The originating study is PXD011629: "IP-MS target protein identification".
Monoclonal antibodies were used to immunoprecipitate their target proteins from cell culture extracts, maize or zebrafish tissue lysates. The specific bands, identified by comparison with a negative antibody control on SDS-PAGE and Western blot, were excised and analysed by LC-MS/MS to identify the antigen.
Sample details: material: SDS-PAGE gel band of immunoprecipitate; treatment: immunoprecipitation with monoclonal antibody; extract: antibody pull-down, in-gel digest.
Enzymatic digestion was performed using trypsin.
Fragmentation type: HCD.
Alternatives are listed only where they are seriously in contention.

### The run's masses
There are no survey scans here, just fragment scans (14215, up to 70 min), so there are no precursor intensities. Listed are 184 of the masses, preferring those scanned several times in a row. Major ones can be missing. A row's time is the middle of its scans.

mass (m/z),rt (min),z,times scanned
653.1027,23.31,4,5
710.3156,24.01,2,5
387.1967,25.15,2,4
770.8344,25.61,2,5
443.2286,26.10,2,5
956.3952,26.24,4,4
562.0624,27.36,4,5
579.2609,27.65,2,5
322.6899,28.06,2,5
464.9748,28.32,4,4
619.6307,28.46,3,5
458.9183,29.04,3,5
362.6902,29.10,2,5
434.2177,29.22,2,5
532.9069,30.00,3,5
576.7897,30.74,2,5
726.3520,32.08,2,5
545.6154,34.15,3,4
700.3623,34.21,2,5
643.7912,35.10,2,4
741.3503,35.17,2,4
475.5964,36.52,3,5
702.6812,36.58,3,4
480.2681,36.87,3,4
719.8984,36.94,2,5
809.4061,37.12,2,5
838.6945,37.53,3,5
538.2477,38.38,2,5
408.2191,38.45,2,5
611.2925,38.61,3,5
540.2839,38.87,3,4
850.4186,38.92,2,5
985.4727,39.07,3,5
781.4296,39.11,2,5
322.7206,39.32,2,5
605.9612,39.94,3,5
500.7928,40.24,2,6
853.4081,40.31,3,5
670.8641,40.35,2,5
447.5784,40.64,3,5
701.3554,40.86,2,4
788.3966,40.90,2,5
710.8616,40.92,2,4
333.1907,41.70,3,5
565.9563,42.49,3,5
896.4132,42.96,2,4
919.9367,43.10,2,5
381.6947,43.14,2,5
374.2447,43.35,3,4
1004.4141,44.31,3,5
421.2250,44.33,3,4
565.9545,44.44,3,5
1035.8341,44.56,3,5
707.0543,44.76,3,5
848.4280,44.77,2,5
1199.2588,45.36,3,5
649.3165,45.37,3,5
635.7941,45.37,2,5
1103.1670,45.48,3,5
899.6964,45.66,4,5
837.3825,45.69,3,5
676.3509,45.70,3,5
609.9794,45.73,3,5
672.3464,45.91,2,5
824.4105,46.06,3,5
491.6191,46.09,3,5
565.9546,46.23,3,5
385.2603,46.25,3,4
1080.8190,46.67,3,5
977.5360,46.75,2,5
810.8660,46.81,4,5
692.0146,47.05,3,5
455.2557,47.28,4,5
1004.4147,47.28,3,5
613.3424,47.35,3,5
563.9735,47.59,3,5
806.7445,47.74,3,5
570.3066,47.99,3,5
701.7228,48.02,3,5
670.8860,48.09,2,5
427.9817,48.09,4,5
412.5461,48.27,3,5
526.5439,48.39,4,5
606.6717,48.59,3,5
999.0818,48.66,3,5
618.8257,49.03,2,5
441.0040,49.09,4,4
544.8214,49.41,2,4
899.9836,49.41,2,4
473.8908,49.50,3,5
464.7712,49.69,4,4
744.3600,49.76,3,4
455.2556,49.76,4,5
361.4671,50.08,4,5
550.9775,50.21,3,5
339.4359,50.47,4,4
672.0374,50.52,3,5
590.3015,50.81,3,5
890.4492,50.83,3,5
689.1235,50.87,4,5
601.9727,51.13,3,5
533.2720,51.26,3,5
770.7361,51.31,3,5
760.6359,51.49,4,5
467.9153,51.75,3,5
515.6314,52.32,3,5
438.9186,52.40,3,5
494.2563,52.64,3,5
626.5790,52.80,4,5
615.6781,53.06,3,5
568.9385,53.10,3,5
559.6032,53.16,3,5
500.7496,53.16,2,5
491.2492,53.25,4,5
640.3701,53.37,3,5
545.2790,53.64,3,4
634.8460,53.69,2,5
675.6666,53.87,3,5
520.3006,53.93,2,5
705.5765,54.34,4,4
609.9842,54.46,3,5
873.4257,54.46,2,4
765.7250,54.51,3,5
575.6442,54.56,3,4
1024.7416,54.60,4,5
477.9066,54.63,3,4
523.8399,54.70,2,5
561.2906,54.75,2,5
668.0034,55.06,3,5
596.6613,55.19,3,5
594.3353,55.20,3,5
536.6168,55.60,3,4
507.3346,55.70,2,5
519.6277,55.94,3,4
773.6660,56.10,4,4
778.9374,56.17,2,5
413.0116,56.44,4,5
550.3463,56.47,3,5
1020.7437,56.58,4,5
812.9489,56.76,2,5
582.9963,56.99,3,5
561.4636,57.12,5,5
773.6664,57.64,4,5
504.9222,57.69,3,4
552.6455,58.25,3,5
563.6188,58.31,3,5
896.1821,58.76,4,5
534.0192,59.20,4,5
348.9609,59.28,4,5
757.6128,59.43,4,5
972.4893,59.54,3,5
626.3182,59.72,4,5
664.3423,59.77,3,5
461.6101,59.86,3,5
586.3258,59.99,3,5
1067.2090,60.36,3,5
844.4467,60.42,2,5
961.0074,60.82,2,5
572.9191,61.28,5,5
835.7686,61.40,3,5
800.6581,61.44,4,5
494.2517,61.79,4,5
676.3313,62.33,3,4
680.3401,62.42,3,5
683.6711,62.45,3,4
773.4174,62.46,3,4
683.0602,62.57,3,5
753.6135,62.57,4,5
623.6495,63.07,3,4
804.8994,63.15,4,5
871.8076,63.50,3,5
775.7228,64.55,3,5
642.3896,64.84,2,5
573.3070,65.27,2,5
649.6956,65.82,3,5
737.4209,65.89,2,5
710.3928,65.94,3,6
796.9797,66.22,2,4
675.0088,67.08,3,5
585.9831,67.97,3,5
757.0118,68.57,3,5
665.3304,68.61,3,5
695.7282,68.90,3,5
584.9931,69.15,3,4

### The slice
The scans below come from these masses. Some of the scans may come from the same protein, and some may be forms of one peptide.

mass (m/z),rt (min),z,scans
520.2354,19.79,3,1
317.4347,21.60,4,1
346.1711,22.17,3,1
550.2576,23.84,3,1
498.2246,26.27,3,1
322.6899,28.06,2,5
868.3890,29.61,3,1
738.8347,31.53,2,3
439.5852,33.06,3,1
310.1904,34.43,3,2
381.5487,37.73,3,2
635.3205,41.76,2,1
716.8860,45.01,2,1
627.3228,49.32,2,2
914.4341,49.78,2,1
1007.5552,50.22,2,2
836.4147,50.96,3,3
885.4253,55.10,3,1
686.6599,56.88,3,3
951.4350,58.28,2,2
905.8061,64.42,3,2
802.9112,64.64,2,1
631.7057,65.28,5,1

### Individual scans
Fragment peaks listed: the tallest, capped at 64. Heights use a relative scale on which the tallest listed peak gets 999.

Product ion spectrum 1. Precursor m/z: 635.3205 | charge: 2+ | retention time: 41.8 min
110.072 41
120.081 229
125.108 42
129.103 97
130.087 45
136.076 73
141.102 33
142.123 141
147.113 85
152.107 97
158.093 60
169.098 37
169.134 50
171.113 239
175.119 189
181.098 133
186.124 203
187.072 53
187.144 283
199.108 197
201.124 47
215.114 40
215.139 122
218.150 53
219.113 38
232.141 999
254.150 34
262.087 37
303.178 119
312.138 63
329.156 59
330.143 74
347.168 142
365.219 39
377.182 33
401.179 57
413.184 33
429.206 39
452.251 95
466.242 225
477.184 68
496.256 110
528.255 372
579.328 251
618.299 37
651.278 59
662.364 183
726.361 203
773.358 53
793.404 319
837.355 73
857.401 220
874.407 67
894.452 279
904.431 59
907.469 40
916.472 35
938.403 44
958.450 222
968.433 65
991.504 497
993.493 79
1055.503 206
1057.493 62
Top candidate: LTPTMM(ox)LYAGR, 98%
Assignments: 232.141 = y_2 | 991.504 = y_9-CH4SO | 528.255 = y_9^2 | 793.404 = y_7-CH4SO | 187.144 = a_2 | 894.452 = y_8-CH4SO | 579.328 = y_5 | 171.113 = TP-CO internal | 466.242 = y_4 | 958.450 = y_8 | 857.401 = y_7 | 1055.503 = y_9 | 726.361 = y_6 | 199.108 = TP internal | 175.119 = y_1 | 662.364 = y_6-CH4SO | 181.098 = TP-H2O internal | 215.139 = b_2 | 303.178 = y_3 | 496.256 = y_9-CH4SO^2 | 136.076 = imm(Y) | 477.184 = PTMM(ox) internal | 158.093 = y_1-NH3 | 215.114 = y_2-NH3 | 429.206 = y_7^2

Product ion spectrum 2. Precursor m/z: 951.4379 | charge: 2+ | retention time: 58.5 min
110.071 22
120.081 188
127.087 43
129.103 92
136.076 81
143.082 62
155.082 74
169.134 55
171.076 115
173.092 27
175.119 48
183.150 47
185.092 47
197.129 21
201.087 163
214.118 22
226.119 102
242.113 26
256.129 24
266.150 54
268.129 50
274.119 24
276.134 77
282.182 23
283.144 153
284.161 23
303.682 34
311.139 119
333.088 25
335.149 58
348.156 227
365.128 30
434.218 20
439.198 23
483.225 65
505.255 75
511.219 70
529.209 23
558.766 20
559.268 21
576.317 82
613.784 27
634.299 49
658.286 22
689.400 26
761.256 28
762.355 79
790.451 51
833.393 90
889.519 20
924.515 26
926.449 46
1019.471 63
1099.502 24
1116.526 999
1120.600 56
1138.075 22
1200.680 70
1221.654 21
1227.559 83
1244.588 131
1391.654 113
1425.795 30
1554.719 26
Top candidate: AEFYFQPWAQEAVC(cam)R, 99%
Assignments: 1116.526 = y_9 | 348.156 = b_3 | 120.081 = imm(F) | 201.087 = b_2 | 283.144 = FY-CO internal | 1244.588 = y_10 | 311.139 = FY internal | 1391.654 = y_11 | 226.119 = QP internal | 833.393 = y_7 | 1227.559 = y_10-NH3 | 136.076 = imm(Y) | 762.355 = y_6 | 276.134 = FQ internal | 505.255 = y_4 | 511.219 = b_4 | 483.225 = a_4 | 1019.471 = y_8 | 335.149 = y_2 | 634.299 = y_5 | 175.119 = y_1 | 173.092 = a_2 | 613.784 = y_10-H2O^2 | 1554.719 = y_12 | 1099.502 = y_9-NH3 | 439.198 = YFQ internal | 658.286 = b_5 | 559.268 = FQPW internal | 434.218 = y_3 | 558.766 = y_9^2

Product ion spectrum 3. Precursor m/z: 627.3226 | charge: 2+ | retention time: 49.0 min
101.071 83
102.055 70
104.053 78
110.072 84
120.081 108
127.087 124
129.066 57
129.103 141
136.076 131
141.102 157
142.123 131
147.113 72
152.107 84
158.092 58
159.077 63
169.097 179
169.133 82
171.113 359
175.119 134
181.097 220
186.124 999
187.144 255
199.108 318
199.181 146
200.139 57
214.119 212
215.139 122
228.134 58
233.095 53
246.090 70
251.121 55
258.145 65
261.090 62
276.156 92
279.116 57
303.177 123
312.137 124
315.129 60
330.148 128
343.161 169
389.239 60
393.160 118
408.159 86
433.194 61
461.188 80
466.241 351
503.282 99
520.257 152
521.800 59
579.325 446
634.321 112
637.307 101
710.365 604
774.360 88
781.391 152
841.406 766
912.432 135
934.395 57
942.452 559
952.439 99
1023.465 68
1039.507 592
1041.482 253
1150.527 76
Against scan 1, the neutral mass is about 16.00 Da lighter. Shared peaks include scan 1's b_2, y_1, y_3, y_4 and y_5. Moved by the same mass, divided by the ion's charge: scan 1's y_6 to 710.365, y_7 to 841.406, y_8 to 942.452, y_9 to 1039.507, y_9^2 to 520.257.
Top candidate: LTPTMMLYAGR, 99%
Assignments: 841.406 = y_7 | 710.365 = y_6 | 1039.507 = y_9 | 942.452 = y_8 | 579.325 = y_5 | 171.113 = TP-CO internal | 466.241 = y_4 | 199.108 = TP internal | 187.144 = a_2 | 181.097 = TP-H2O internal | 520.257 = y_9^2 | 175.119 = y_1 | 136.076 = imm(Y) | 330.148 = PTM internal | 312.137 = PTM-H2O internal | 303.177 = y_3 | 215.139 = b_2 | 101.071 = AG-CO internal | 461.188 = PTMM internal | 104.053 = imm(M) | 158.092 = y_1-NH3 | 129.066 = AG internal | 233.095 = TM internal
Another precursor seems to contribute: NVEMFMNIEK, charge 2, m/z 627.80; its peaks: 147.113 = y_1 | 214.119 = b_2 | 276.156 = y_2 | 343.161 = b_3 | 389.239 = y_3 | 503.282 = y_4 | 634.321 = y_5 | 781.391 = y_6 | 912.432 = y_7

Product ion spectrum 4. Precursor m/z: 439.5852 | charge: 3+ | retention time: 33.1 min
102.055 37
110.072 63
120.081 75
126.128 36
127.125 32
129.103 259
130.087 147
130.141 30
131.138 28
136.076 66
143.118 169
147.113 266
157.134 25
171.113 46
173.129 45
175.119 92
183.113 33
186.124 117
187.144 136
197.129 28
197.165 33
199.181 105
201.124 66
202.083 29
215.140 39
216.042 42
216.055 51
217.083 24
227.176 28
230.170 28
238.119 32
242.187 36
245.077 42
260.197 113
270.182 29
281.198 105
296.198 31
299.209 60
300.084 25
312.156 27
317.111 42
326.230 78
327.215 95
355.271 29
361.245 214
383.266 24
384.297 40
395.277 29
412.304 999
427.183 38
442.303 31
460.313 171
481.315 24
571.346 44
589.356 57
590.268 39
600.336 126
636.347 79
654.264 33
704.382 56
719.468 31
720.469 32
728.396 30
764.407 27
Top candidate: GKLLSNDEVTIK, 99%
Assignments: 147.113 = y_1 | 129.103 = y_1-H2O | 361.245 = y_3 | 460.313 = y_4 | 130.087 = y_1-NH3 | 186.124 = b_2 | 260.197 = y_2 | 281.198 = b_3-H2O | 299.209 = b_3 | 589.356 = y_5 | 704.382 = y_6 | 571.346 = y_5-H2O | 317.111 = SND internal | 102.055 = imm(E) | 242.187 = y_2-H2O | 442.303 = y_4-H2O | 728.396 = b_7 | 355.271 = KLL internal | 481.315 = b_5-H2O

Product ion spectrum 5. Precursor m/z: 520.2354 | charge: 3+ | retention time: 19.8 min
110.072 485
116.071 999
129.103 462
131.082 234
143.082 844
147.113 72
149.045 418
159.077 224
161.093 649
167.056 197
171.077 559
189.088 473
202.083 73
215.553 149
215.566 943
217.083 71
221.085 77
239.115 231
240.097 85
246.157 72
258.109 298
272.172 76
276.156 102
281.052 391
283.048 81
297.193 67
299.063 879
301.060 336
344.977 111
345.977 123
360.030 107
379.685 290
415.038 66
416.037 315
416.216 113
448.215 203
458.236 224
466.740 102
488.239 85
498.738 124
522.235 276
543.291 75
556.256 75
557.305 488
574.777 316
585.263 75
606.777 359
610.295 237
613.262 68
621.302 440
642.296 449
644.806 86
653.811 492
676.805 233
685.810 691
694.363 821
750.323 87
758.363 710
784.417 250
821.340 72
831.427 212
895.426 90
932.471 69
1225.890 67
Top candidate: STSATDTHHVEM(ox)AR, 99%
Assignments: 694.363 = y_6-CH4SO | 758.363 = y_6 | 685.810 = y_12^2 | 161.093 = a_2 | 171.077 = b_2-H2O | 653.811 = y_12-CH4SO^2 | 557.305 = y_5-CH4SO | 110.072 = imm(H) | 189.088 = b_2 | 642.296 = y_11^2 | 621.302 = y_5 | 606.777 = y_10^2 | 574.777 = y_10-CH4SO^2 | 258.109 = b_3-H2O | 379.685 = y_6^2 | 522.235 = y_4 | 610.295 = y_11-CH4SO^2 | 676.805 = y_12-H2O^2 | 458.236 = y_4-CH4SO | 831.427 = y_7-CH4SO | 448.215 = y_7^2 | 498.738 = y_8^2 | 416.216 = y_7-CH4SO^2 | 466.740 = y_8-CH4SO^2 | 895.426 = y_7 | 556.256 = y_9^2 | 246.157 = y_2 | 932.471 = y_8-CH4SO

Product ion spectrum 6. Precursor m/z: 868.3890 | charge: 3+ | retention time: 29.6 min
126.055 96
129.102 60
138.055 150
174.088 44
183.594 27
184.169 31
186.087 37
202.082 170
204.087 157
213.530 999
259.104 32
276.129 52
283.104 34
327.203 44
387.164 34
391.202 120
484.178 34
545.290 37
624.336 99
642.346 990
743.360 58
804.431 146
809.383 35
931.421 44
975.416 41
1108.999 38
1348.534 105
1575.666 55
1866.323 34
Top candidate: NSGQNLEEDMGQSEQKADPPATEK, 90%
Assignments: 642.346 = y_6 | 202.082 = b_2 | 624.336 = y_6-H2O | 129.102 = y_1-H2O | 743.360 = y_14^2 | 174.088 = a_2 | 1108.999 = y_20^2 | 545.290 = y_5 | 186.087 = GQ internal | 387.164 = b_4 | 484.178 = b_5-NH3 | 259.104 = b_3

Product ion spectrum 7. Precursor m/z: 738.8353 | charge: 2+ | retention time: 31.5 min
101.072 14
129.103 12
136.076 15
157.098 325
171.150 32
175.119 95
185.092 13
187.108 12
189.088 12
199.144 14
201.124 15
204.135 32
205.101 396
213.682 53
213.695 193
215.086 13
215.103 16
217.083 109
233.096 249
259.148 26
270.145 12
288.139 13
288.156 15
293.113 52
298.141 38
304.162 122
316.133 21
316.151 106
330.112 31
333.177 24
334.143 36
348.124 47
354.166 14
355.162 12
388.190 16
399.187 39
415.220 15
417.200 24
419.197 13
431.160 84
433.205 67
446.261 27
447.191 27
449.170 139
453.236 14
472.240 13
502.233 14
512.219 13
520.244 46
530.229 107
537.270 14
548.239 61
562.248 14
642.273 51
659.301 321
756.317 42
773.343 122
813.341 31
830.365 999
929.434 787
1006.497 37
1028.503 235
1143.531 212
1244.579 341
Top candidate: TMTDVVGNPEEER, 99%
Assignments: 830.365 = y_7 | 929.434 = y_8 | 205.101 = a_2 | 1244.579 = y_11 | 157.098 = VG internal | 659.301 = y_5 | 233.096 = b_2 | 1028.503 = y_9 | 1143.531 = y_10 | 449.170 = b_4 | 304.162 = y_2 | 773.343 = y_6 | 217.083 = TD internal | 530.229 = b_5-H2O | 316.151 = TDV internal | 175.119 = y_1 | 431.160 = b_4-H2O | 433.205 = y_3 | 548.239 = b_5 | 642.273 = y_5-NH3 | 348.124 = MTD internal | 520.244 = a_5 | 756.317 = y_6-NH3 | 298.141 = TDV-H2O internal | 334.143 = b_3 | 171.150 = VV-CO internal | 813.341 = y_7-NH3 | 330.112 = MTD-H2O internal | 447.191 = MTDV internal | 316.133 = b_3-H2O | 215.103 = DV internal | 415.220 = TDVV internal | 562.248 = y_4 | 199.144 = VV internal | 215.086 = b_2-H2O | 129.103 = VG-CO internal | 187.108 = DV-CO internal | 189.088 = TD-CO internal

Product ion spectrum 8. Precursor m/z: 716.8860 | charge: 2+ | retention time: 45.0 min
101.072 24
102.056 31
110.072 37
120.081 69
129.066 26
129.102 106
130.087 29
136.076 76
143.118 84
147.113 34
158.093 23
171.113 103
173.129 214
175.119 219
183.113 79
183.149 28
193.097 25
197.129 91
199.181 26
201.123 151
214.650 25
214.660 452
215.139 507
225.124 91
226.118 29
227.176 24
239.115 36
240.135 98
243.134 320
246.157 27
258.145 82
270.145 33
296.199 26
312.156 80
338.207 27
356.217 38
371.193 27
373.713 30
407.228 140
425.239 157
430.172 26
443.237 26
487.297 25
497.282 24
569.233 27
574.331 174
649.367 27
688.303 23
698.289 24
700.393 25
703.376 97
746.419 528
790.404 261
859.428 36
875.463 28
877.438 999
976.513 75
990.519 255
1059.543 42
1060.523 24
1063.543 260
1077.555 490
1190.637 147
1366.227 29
Top candidate: ELLSISSESLQAR, 99%
Assignments: 877.438 = y_8 | 215.139 = a_2 | 1077.555 = y_10 | 243.134 = b_2 | 790.404 = y_7 | 990.519 = y_9 | 175.119 = y_1 | 173.129 = LS-CO internal | 574.331 = y_5 | 425.239 = b_4-H2O | 201.123 = LS internal | 1190.637 = y_11 | 703.376 = y_6 | 225.124 = b_2-H2O | 183.113 = LS-H2O internal | 356.217 = b_3 | 102.056 = a_1 | 246.157 = y_2 | 338.207 = b_3-H2O | 199.181 = LL-CO internal | 487.297 = y_4 | 101.072 = imm(Q) | 1060.523 = y_10-NH3 | 227.176 = LL internal | 158.093 = y_1-NH3
Another precursor seems to contribute: AVSISTEPPTYLR, charge 2, m/z 717.39; its peaks: 171.113 = b_2 | 258.145 = b_3 | 649.367 = y_5 | 746.419 = y_6 | 875.463 = y_7 | 976.513 = y_8 | 1063.543 = y_9

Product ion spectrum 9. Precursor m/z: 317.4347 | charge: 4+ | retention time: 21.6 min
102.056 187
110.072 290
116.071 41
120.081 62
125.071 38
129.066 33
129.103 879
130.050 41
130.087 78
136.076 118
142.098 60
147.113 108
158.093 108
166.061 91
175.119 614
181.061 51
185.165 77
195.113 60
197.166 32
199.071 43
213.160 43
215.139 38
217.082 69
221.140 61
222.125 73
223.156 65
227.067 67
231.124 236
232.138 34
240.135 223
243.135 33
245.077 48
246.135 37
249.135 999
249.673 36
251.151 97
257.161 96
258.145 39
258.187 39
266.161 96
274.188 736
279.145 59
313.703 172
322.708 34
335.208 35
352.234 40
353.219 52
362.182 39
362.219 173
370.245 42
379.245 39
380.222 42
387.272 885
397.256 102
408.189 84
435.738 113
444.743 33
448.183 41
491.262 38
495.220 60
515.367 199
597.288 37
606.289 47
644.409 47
Top candidate: KHIEDEKLVR, 99%
Assignments: 249.135 = b_2-NH3 | 387.272 = y_3 | 274.188 = y_2 | 175.119 = y_1 | 110.072 = imm(H) | 240.135 = EK-H2O internal | 515.367 = y_4 | 102.056 = imm(E) | 362.219 = b_3-NH3 | 313.703 = y_5-H2O^2 | 435.738 = y_7-H2O^2 | 158.093 = y_1-NH3 | 251.151 = HI internal | 266.161 = b_2 | 257.161 = y_2-NH3 | 185.165 = LV-CO internal | 217.082 = ED-CO internal | 227.067 = ED-H2O internal | 223.156 = HI-CO internal | 495.220 = HIED internal | 245.077 = ED internal | 644.409 = y_5 | 606.289 = b_5-NH3 | 213.160 = LV internal | 380.222 = y_6^2 | 370.245 = y_3-NH3 | 379.245 = b_3 | 258.187 = y_4^2 | 258.145 = EK internal | 125.071 = b_2-NH3^2 | 215.139 = IE-CO internal | 491.262 = b_4-NH3 | 246.135 = b_4-NH3^2 | 249.673 = y_4-NH3^2 | 322.708 = y_5^2 | 444.743 = y_7^2 | 243.135 = IE internal

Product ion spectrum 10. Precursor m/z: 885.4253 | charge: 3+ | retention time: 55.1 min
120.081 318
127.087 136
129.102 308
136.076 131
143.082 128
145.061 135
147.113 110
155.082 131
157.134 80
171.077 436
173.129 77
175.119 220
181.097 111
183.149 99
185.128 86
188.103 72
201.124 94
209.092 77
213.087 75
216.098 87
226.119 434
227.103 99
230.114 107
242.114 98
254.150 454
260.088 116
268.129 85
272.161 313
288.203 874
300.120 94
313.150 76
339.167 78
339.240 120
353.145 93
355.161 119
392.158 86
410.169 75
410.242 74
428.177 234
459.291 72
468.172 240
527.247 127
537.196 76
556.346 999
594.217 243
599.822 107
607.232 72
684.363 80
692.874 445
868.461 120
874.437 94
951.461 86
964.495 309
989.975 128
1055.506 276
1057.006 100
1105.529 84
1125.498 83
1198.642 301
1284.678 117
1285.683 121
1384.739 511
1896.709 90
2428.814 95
Top candidate: not identified

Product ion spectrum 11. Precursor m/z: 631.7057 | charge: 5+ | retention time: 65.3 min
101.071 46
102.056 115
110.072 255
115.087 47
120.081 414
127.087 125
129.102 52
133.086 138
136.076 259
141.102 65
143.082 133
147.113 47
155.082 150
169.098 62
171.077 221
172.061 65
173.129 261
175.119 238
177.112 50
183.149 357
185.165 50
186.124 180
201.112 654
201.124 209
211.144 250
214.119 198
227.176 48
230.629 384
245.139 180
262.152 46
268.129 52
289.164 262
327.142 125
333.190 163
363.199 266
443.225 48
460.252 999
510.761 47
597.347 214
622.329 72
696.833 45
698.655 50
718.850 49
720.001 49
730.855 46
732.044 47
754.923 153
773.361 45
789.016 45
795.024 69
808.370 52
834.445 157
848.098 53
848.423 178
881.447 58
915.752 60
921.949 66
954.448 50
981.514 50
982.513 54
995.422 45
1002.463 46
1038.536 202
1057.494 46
Top candidate: ISPLFGHLDM(ox)HSGAQSGPMHGFGFGLPTSR, 55%; else ISPLFGHLDMHSGAQSGPM(ox)HGFGFGLPTSR, 35%
Assignments (first sequence): 460.252 = y_4 | 120.081 = imm(F) | 230.629 = y_4^2 | 183.149 = PL-CO internal | 363.199 = y_3 | 173.129 = a_2 | 110.072 = imm(H) | 211.144 = PL internal | 175.119 = y_1 | 201.124 = b_2 | 1038.536 = y_10 | 834.445 = y_8 | 155.082 = GP internal | 127.087 = GP-CO internal | 982.513 = y_9 iso1 | 981.514 = y_9 | 443.225 = y_4-NH3 | 510.761 = y_10-H2O^2 | 730.855 = y_14^2 | 101.071 = imm(Q) | 262.152 = y_2

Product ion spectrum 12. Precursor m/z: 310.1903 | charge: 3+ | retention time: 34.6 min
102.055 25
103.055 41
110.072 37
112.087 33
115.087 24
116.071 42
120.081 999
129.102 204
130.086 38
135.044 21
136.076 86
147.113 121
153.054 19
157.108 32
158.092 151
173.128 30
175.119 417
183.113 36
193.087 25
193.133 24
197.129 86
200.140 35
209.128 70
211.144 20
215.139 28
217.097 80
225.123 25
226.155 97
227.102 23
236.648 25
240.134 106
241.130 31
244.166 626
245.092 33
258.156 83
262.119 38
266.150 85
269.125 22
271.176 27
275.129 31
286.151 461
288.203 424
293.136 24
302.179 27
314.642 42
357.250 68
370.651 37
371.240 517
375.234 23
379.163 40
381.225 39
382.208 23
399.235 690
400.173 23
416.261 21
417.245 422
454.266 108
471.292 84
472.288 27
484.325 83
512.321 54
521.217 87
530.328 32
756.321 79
Top candidate: RELIELR, 95%
Assignments: 399.235 = b_3 | 371.240 = a_3 | 286.151 = b_2 | 288.203 = y_2 | 417.245 = y_3 | 175.119 = y_1 | 158.092 = y_1-NH3 | 484.325 = a_4 | 258.156 = a_2 | 209.128 = y_3^2 | 512.321 = b_4 | 381.225 = b_3-H2O | 112.087 = imm(R-NH3) | 157.108 = y_1-H2O | 530.328 = y_4 | 271.176 = y_2-NH3 | 102.055 = imm(E) | 382.208 = b_3-NH3 | 269.125 = b_2-NH3

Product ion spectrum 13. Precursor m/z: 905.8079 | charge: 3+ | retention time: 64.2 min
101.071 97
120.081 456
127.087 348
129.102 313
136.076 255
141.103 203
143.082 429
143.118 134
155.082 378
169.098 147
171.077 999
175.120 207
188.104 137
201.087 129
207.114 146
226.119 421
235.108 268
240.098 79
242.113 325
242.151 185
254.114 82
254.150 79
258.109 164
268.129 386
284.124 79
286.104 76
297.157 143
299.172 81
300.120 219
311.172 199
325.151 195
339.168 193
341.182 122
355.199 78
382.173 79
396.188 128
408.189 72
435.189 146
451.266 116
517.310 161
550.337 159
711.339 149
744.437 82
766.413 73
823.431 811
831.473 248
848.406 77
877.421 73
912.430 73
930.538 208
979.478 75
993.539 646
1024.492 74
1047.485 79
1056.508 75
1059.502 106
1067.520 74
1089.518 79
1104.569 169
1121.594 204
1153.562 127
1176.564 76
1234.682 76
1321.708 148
Top candidate: AYAEYLGGSLQLQSLQGIGTDVYLR, 99%
Assignments: 823.431 = y_7 | 993.539 = y_9 | 235.108 = b_2 | 136.076 = imm(Y) | 175.120 = y_1 | 1121.594 = y_10 | 1104.569 = y_10-NH3 | 550.337 = y_4 | 711.339 = b_6 | 1321.708 = y_12 | 207.114 = a_2 | 435.189 = b_4 | 1153.562 = b_11 | 451.266 = y_3 | 101.071 = imm(Q) | 299.172 = LQG internal | 1234.682 = y_11 | 766.413 = y_6

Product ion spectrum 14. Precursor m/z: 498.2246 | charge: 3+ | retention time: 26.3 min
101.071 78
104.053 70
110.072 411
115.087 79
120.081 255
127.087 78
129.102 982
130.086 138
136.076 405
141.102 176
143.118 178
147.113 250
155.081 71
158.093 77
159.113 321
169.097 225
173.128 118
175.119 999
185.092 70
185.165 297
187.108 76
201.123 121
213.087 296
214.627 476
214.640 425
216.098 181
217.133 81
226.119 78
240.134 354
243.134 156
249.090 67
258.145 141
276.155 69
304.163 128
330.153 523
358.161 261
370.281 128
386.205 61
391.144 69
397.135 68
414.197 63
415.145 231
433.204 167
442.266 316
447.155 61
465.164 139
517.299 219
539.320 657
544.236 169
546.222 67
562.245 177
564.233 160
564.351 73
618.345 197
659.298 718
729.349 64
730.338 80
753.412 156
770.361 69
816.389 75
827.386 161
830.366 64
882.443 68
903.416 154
Compared with scan 7, this peptide measures about 16.00 Da heavier. Recurring here: scan 7's y_1, y_2, y_3, y_4, y_5 and y_7. Moved by the same mass: scan 7's b_2 to 249.090, b_4 to 465.164, b_5 to 564.233.
Top candidate: TM(ox)TDVVGNPEEER, 99%
Assignments: 175.119 = y_1 | 659.298 = y_5 | 330.153 = y_5^2 | 562.245 = y_4 | 544.236 = y_4-H2O | 433.204 = y_3 | 564.233 = b_5 | 465.164 = b_4 | 304.163 = y_2 | 158.093 = y_1-NH3 | 104.053 = imm(M) | 185.092 = b_2-CH4SO | 249.090 = b_2 | 546.222 = b_5-H2O | 830.366 = y_7 | 447.155 = b_4-H2O

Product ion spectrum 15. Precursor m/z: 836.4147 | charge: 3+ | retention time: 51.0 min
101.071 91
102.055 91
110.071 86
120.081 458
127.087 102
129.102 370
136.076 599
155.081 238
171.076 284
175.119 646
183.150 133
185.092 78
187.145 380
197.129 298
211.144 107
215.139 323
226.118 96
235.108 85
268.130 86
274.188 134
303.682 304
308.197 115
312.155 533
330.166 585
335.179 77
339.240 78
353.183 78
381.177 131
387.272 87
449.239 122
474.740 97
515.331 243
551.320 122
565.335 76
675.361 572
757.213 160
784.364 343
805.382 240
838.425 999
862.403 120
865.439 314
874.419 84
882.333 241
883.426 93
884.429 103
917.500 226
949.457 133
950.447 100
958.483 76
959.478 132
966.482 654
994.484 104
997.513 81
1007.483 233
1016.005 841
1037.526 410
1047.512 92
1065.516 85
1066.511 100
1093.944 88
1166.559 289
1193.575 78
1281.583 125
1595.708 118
Top candidate: LTDFPPIKDQADEAQYC(cam)QLVR, 99%
Assignments: 838.425 = y_6 | 1016.005 = y_17^2 | 966.482 = y_7 | 175.119 = y_1 | 136.076 = imm(Y) | 330.166 = b_3 | 675.361 = y_5 | 312.155 = b_3-H2O | 120.081 = imm(F) | 1037.526 = y_8 | 187.145 = a_2 | 215.139 = b_2 | 197.129 = b_2-H2O | 1166.559 = y_9 | 515.331 = y_4 | 1007.483 = y_17-NH3^2 | 274.188 = y_2 | 949.457 = y_7-NH3 | 183.150 = PI-CO internal | 1281.583 = y_10 | 551.320 = PPIKD internal | 862.403 = y_14^2 | 1595.708 = y_13 | 308.197 = PPI internal | 211.144 = PI internal | 101.071 = imm(Q) | 102.055 = imm(E) | 387.272 = y_3 | 339.240 = PIK internal

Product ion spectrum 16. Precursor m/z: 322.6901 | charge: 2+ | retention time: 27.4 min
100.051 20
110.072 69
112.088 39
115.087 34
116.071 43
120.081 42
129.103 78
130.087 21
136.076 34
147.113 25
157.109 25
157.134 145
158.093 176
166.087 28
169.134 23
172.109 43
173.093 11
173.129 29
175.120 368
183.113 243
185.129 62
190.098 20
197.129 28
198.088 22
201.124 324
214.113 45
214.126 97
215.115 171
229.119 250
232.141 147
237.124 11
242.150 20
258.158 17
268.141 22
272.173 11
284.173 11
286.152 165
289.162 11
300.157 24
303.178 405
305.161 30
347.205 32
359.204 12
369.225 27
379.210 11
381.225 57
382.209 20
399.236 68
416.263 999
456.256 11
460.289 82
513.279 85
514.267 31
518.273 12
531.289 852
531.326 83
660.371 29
Top candidate: not identified

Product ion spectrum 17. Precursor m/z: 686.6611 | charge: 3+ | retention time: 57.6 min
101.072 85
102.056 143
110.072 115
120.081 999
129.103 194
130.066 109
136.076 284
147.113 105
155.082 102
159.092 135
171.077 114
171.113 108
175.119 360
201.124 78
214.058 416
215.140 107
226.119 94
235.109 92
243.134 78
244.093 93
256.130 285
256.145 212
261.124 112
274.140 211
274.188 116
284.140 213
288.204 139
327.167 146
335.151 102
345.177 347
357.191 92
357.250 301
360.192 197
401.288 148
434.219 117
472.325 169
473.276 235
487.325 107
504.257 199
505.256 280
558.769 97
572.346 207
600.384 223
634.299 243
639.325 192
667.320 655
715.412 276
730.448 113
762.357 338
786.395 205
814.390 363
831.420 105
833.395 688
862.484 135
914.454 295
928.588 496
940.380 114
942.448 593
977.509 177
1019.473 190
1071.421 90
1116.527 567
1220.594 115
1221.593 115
Compared with scan 2, the neutral mass is about 156.10 Da heavier. The peaks in common include that scan's y_3, y_4, y_5, y_6, y_7, y_8, y_9 and y_9^2. Moved by the same mass: that scan's b_2 to 357.191 (b_3 here), b_3 to 504.257 (b_4 here), b_4 to 667.320 (b_5 here), b_5 to 814.390 (b_6 here).
Top candidate: RAEFYFQPWAQEAVC(cam)R, 99%
Assignments: 120.081 = imm(F) | 833.395 = y_7 | 667.320 = b_5 | 942.448 = b_7 | 1116.527 = y_9 | 814.390 = b_6 | 175.119 = y_1 | 762.357 = y_6 | 914.454 = a_7 | 136.076 = imm(Y) | 505.256 = y_4 | 634.299 = y_5 | 284.140 = PW internal | 256.145 = PW-CO internal | 786.395 = a_6 | 504.257 = b_4 | 639.325 = a_5 | 1019.473 = y_8 | 102.056 = imm(E) | 159.092 = imm(W) | 434.219 = y_3 | 171.113 = AV internal | 335.151 = y_2 | 558.769 = y_9^2 | 226.119 = QP internal | 357.191 = b_3 | 101.072 = imm(Q)
Another precursor seems to contribute: STNGDTFLGGEDFDQALLR, charge 3, m/z 685.99; its peaks: 288.204 = y_2 | 401.288 = y_3 | 472.325 = y_4 | 600.384 = y_5 | 715.412 = y_6 | 862.484 = y_7 | 977.509 = y_8 | 1220.594 = y_11

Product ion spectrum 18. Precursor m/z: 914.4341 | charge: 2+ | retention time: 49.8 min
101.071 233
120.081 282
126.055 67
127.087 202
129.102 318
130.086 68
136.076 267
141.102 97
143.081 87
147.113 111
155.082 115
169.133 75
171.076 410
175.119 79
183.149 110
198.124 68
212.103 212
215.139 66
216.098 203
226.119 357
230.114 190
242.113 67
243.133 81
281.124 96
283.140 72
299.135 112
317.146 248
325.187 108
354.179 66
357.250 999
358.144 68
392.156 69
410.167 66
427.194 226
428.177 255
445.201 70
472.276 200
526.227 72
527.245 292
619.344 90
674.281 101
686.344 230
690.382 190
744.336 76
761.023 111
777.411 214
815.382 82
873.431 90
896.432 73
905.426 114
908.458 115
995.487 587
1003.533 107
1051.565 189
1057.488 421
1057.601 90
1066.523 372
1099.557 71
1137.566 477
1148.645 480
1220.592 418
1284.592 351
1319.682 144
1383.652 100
Top candidate: QSTQVM(ox)AASMSAFDPLK, 99%
Assignments: 357.250 = y_3 | 995.487 = y_9 | 1137.566 = y_11 | 1220.592 = y_12-CH4SO | 1066.523 = y_10 | 1284.592 = y_12 | 129.102 = y_1-H2O | 527.245 = b_5-NH3 | 120.081 = imm(F) | 428.177 = b_4-NH3 | 317.146 = b_3 | 101.071 = a_1 | 427.194 = b_4-H2O | 777.411 = y_7 | 212.103 = TQ-H2O internal | 216.098 = b_2 | 472.276 = y_4 | 690.382 = y_6 | 230.114 = TQ internal | 908.458 = y_8 | 905.426 = prec-H2O^2 | 299.135 = b_3-H2O | 147.113 = y_1 | 674.281 = b_6-NH3 | 1383.652 = y_13 | 619.344 = y_5 | 143.081 = AA internal | 744.336 = b_7-H2O | 445.201 = b_4 | 130.086 = y_1-NH3

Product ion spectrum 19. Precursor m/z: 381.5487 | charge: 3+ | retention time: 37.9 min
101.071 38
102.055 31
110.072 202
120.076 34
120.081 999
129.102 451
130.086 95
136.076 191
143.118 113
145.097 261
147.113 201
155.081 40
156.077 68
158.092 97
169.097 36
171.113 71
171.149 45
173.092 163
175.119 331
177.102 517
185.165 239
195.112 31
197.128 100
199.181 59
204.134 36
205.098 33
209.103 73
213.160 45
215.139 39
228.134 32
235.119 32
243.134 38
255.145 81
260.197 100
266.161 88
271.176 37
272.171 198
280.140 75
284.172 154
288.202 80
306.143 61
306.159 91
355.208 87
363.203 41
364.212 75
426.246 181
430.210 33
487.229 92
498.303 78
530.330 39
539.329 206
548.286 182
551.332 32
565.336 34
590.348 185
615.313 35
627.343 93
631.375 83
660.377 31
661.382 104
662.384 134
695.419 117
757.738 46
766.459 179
Top candidate: GFTAAGVLAAHK, 99%
Assignments: 120.081 = imm(F) | 177.102 = a_2 | 129.102 = y_1-H2O | 145.097 = TA-CO internal | 185.165 = VL-CO internal | 539.329 = y_5 | 110.072 = imm(H) | 147.113 = y_1 | 426.246 = y_4 | 766.459 = y_8 | 173.092 = TA internal | 284.172 = y_2 | 695.419 = y_7 | 130.086 = y_1-NH3 | 487.229 = b_6-H2O | 266.161 = y_2-H2O | 355.208 = y_3 | 280.140 = AAH internal | 209.103 = AH internal | 306.143 = b_3 | 213.160 = VL internal | 155.081 = TA-H2O internal | 205.098 = b_2 | 430.210 = b_5-H2O | 228.134 = AGV internal

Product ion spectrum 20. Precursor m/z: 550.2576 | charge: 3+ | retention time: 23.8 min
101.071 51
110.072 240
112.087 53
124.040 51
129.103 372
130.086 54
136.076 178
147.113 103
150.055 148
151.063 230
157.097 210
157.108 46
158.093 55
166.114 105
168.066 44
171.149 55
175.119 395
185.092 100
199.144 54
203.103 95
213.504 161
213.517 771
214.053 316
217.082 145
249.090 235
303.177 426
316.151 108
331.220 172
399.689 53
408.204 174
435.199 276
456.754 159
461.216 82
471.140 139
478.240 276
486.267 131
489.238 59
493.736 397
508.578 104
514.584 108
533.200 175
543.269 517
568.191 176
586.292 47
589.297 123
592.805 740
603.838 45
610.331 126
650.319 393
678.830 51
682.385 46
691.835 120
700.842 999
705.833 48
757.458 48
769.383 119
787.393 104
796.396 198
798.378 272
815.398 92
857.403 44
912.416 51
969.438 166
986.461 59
Relative to scan 14, the neutral mass is about 156.10 Da heavier. Shared peaks include scan 14's b_2 and y_1. Shifted by that mass, divided by the ion's charge: scan 14's y_5 to 815.398 (y_6 here), y_5^2 to 408.204 (y_6^2 here), y_7 to 986.461 (y_8 here).
Top candidate: TM(ox)TDVVGNPEEERR, 99%
Assignments: 700.842 = y_12^2 | 592.805 = y_10^2 | 543.269 = y_9^2 | 493.736 = y_8^2 | 175.119 = y_1 | 650.319 = y_11^2 | 129.103 = VG-CO internal | 798.378 = y_6-NH3 | 249.090 = b_2 | 157.097 = VG internal | 408.204 = y_6^2 | 331.220 = y_2 | 969.438 = y_8-NH3 | 217.082 = TD internal | 691.835 = y_12-H2O^2 | 316.151 = TDV internal | 166.114 = y_2^2 | 185.092 = b_2-CH4SO | 815.398 = y_6 | 986.461 = y_8 | 171.149 = VV-CO internal | 158.093 = y_1-NH3 | 199.144 = VV internal | 399.689 = y_6-NH3^2 | 112.087 = imm(R-NH3) | 912.416 = y_7-NH3 | 157.108 = y_1-H2O

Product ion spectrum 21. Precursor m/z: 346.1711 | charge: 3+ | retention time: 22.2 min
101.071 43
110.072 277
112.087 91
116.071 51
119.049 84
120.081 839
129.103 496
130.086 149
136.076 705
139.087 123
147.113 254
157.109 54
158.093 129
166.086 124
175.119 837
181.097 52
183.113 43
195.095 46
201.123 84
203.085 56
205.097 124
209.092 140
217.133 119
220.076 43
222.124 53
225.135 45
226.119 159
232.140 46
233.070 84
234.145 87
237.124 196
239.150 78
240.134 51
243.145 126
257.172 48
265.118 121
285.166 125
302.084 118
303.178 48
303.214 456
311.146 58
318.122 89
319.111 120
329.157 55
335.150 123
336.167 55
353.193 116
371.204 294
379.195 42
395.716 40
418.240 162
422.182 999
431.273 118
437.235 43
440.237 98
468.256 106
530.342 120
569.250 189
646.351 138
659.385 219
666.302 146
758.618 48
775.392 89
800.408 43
Top candidate: NKQPFSC(cam)R, 98%
Assignments: 422.182 = y_3 | 120.081 = imm(F) | 175.119 = y_1 | 371.204 = b_3 | 569.250 = y_4 | 226.119 = b_2-NH3 | 666.302 = y_5 | 158.093 = y_1-NH3 | 243.145 = b_2 | 335.150 = y_2 | 353.193 = b_3-H2O | 468.256 = b_4 | 112.087 = imm(R-NH3) | 318.122 = y_2-NH3 | 157.109 = y_1-H2O | 225.135 = b_2-H2O | 101.071 = imm(Q)

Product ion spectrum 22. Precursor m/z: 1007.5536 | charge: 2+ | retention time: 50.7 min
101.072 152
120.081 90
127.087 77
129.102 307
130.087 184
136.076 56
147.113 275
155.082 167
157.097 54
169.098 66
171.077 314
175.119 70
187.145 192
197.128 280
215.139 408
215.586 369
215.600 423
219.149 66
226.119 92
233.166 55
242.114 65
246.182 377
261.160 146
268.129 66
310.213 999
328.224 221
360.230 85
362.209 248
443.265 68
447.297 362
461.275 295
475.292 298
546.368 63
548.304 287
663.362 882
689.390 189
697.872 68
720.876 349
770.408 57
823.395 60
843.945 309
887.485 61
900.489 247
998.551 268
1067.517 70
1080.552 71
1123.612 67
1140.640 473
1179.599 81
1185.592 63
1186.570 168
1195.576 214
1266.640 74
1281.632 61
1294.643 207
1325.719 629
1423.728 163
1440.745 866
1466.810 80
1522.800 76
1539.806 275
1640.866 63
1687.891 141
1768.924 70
Top candidate: LTLFVN(deam)GQPRPLESSQVK, 99%
Assignments: 310.213 = b_3-H2O | 663.362 = y_12^2 | 1440.745 = y_13 | 1325.719 = y_12 | 1140.640 = y_10 | 215.139 = b_2 | 246.182 = y_2 | 447.297 = a_4 | 720.876 = y_13^2 | 843.945 = y_15^2 | 129.102 = y_1-H2O | 475.292 = b_4 | 461.275 = y_4 | 548.304 = y_5 | 197.128 = b_2-H2O | 147.113 = y_1 | 1539.806 = y_14 | 998.551 = prec-H2O^2 | 362.209 = TLF internal | 900.489 = y_16^2 | 328.224 = b_3 | 187.145 = a_2 | 689.390 = b_6 | 130.087 = y_1-NH3 | 1423.728 = y_13-NH3 | 101.072 = imm(Q) | 261.160 = LF internal | 226.119 = QP internal | 120.081 = imm(F) | 360.230 = LFV internal | 1466.810 = b_13 | 1522.800 = y_14-NH3 | 1768.924 = b_16 | 443.265 = y_4-H2O | 1123.612 = y_10-NH3 | 1640.866 = b_15 | 887.485 = y_8 | 770.408 = y_14^2 | 233.166 = LF-CO internal

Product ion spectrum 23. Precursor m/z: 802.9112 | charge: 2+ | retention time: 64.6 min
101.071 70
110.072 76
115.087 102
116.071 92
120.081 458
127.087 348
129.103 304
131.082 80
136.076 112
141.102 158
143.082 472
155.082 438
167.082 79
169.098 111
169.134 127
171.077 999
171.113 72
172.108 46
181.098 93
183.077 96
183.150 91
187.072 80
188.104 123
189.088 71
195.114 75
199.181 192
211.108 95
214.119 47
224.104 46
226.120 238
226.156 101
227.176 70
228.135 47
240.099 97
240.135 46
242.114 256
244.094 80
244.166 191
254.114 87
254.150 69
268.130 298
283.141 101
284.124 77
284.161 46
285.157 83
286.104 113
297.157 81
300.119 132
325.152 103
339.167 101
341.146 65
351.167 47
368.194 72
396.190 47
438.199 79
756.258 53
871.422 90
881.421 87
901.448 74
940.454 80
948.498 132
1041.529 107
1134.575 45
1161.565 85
Top candidate: unassigned

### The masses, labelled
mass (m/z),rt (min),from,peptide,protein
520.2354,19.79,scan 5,STSATDTHHVEM(ox)AR,BCKDK
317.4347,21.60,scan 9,KHIEDEKLVR,BCKDK
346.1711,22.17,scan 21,NKQPFSC(cam)R,ELOVL5
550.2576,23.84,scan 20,TM(ox)TDVVGNPEEERR,SMARCD1
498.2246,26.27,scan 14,TM(ox)TDVVGNPEEER,SMARCD1
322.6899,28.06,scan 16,unknown,-
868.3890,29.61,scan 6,NSGQNLEEDMGQSEQKADPPATEK,GRPEL1
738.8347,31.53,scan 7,TMTDVVGNPEEER,SMARCD1
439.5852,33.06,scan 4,GKLLSNDEVTIK,TFG
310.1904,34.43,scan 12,RELIELR,TFG (or a close relative)
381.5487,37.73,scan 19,GFTAAGVLAAHK,PYCR1
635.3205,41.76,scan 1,LTPTMM(ox)LYAGR,BCKDK
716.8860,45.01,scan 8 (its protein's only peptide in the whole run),ELLSISSESLQAR,SIKE1 (rests on one peptide)
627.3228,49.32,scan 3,LTPTMMLYAGR,BCKDK
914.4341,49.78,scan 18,QSTQVM(ox)AASMSAFDPLK,TFG
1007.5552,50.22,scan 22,LTLFVN(deam)GQPRPLESSQVK,TFG
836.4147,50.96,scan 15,LTDFPPIKDQADEAQYC(cam)QLVR,BCKDK
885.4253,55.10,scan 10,unknown,-
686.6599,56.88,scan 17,RAEFYFQPWAQEAVC(cam)R,SMARCD1
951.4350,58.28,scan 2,AEFYFQPWAQEAVC(cam)R,SMARCD1
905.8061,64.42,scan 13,AYAEYLGGSLQLQSLQGIGTDVYLR,BCKDK
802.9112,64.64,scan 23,unknown,-
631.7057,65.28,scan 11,ISPLFGHLDM(ox)HSGAQSGPMHGFGFGLPTSR (site uncertain),BCKDK

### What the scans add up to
- Scans 1, 3, 5, 9, 11, 13 and 15: 6 peptides of Branched-chain alpha-ketoacid dehydrogenase kinase (BCKDK, O14874, Homo sapiens). These scans cover residues 31-44, 70-80, 136-156, 178-187 and 345-399 of its 412 residues.
- Scans 2, 7, 14, 17 and 20: 4 peptides of SWI/SNF-related matrix-associated actin-dependent regulator of chromatin subfamily D member 1 (SMARCD1, Q96GM5, Homo sapiens). These scans cover residues 465-493 of its 515 residues.
- Scans 4, 12, 18 and 22: 4 peptides of Protein TFG (TFG, Q92734, Homo sapiens). These scans cover residues 46-57, 86-103, 107-113 and 156-172 of its 400 residues. 1 of the peptides could also come from a close relative.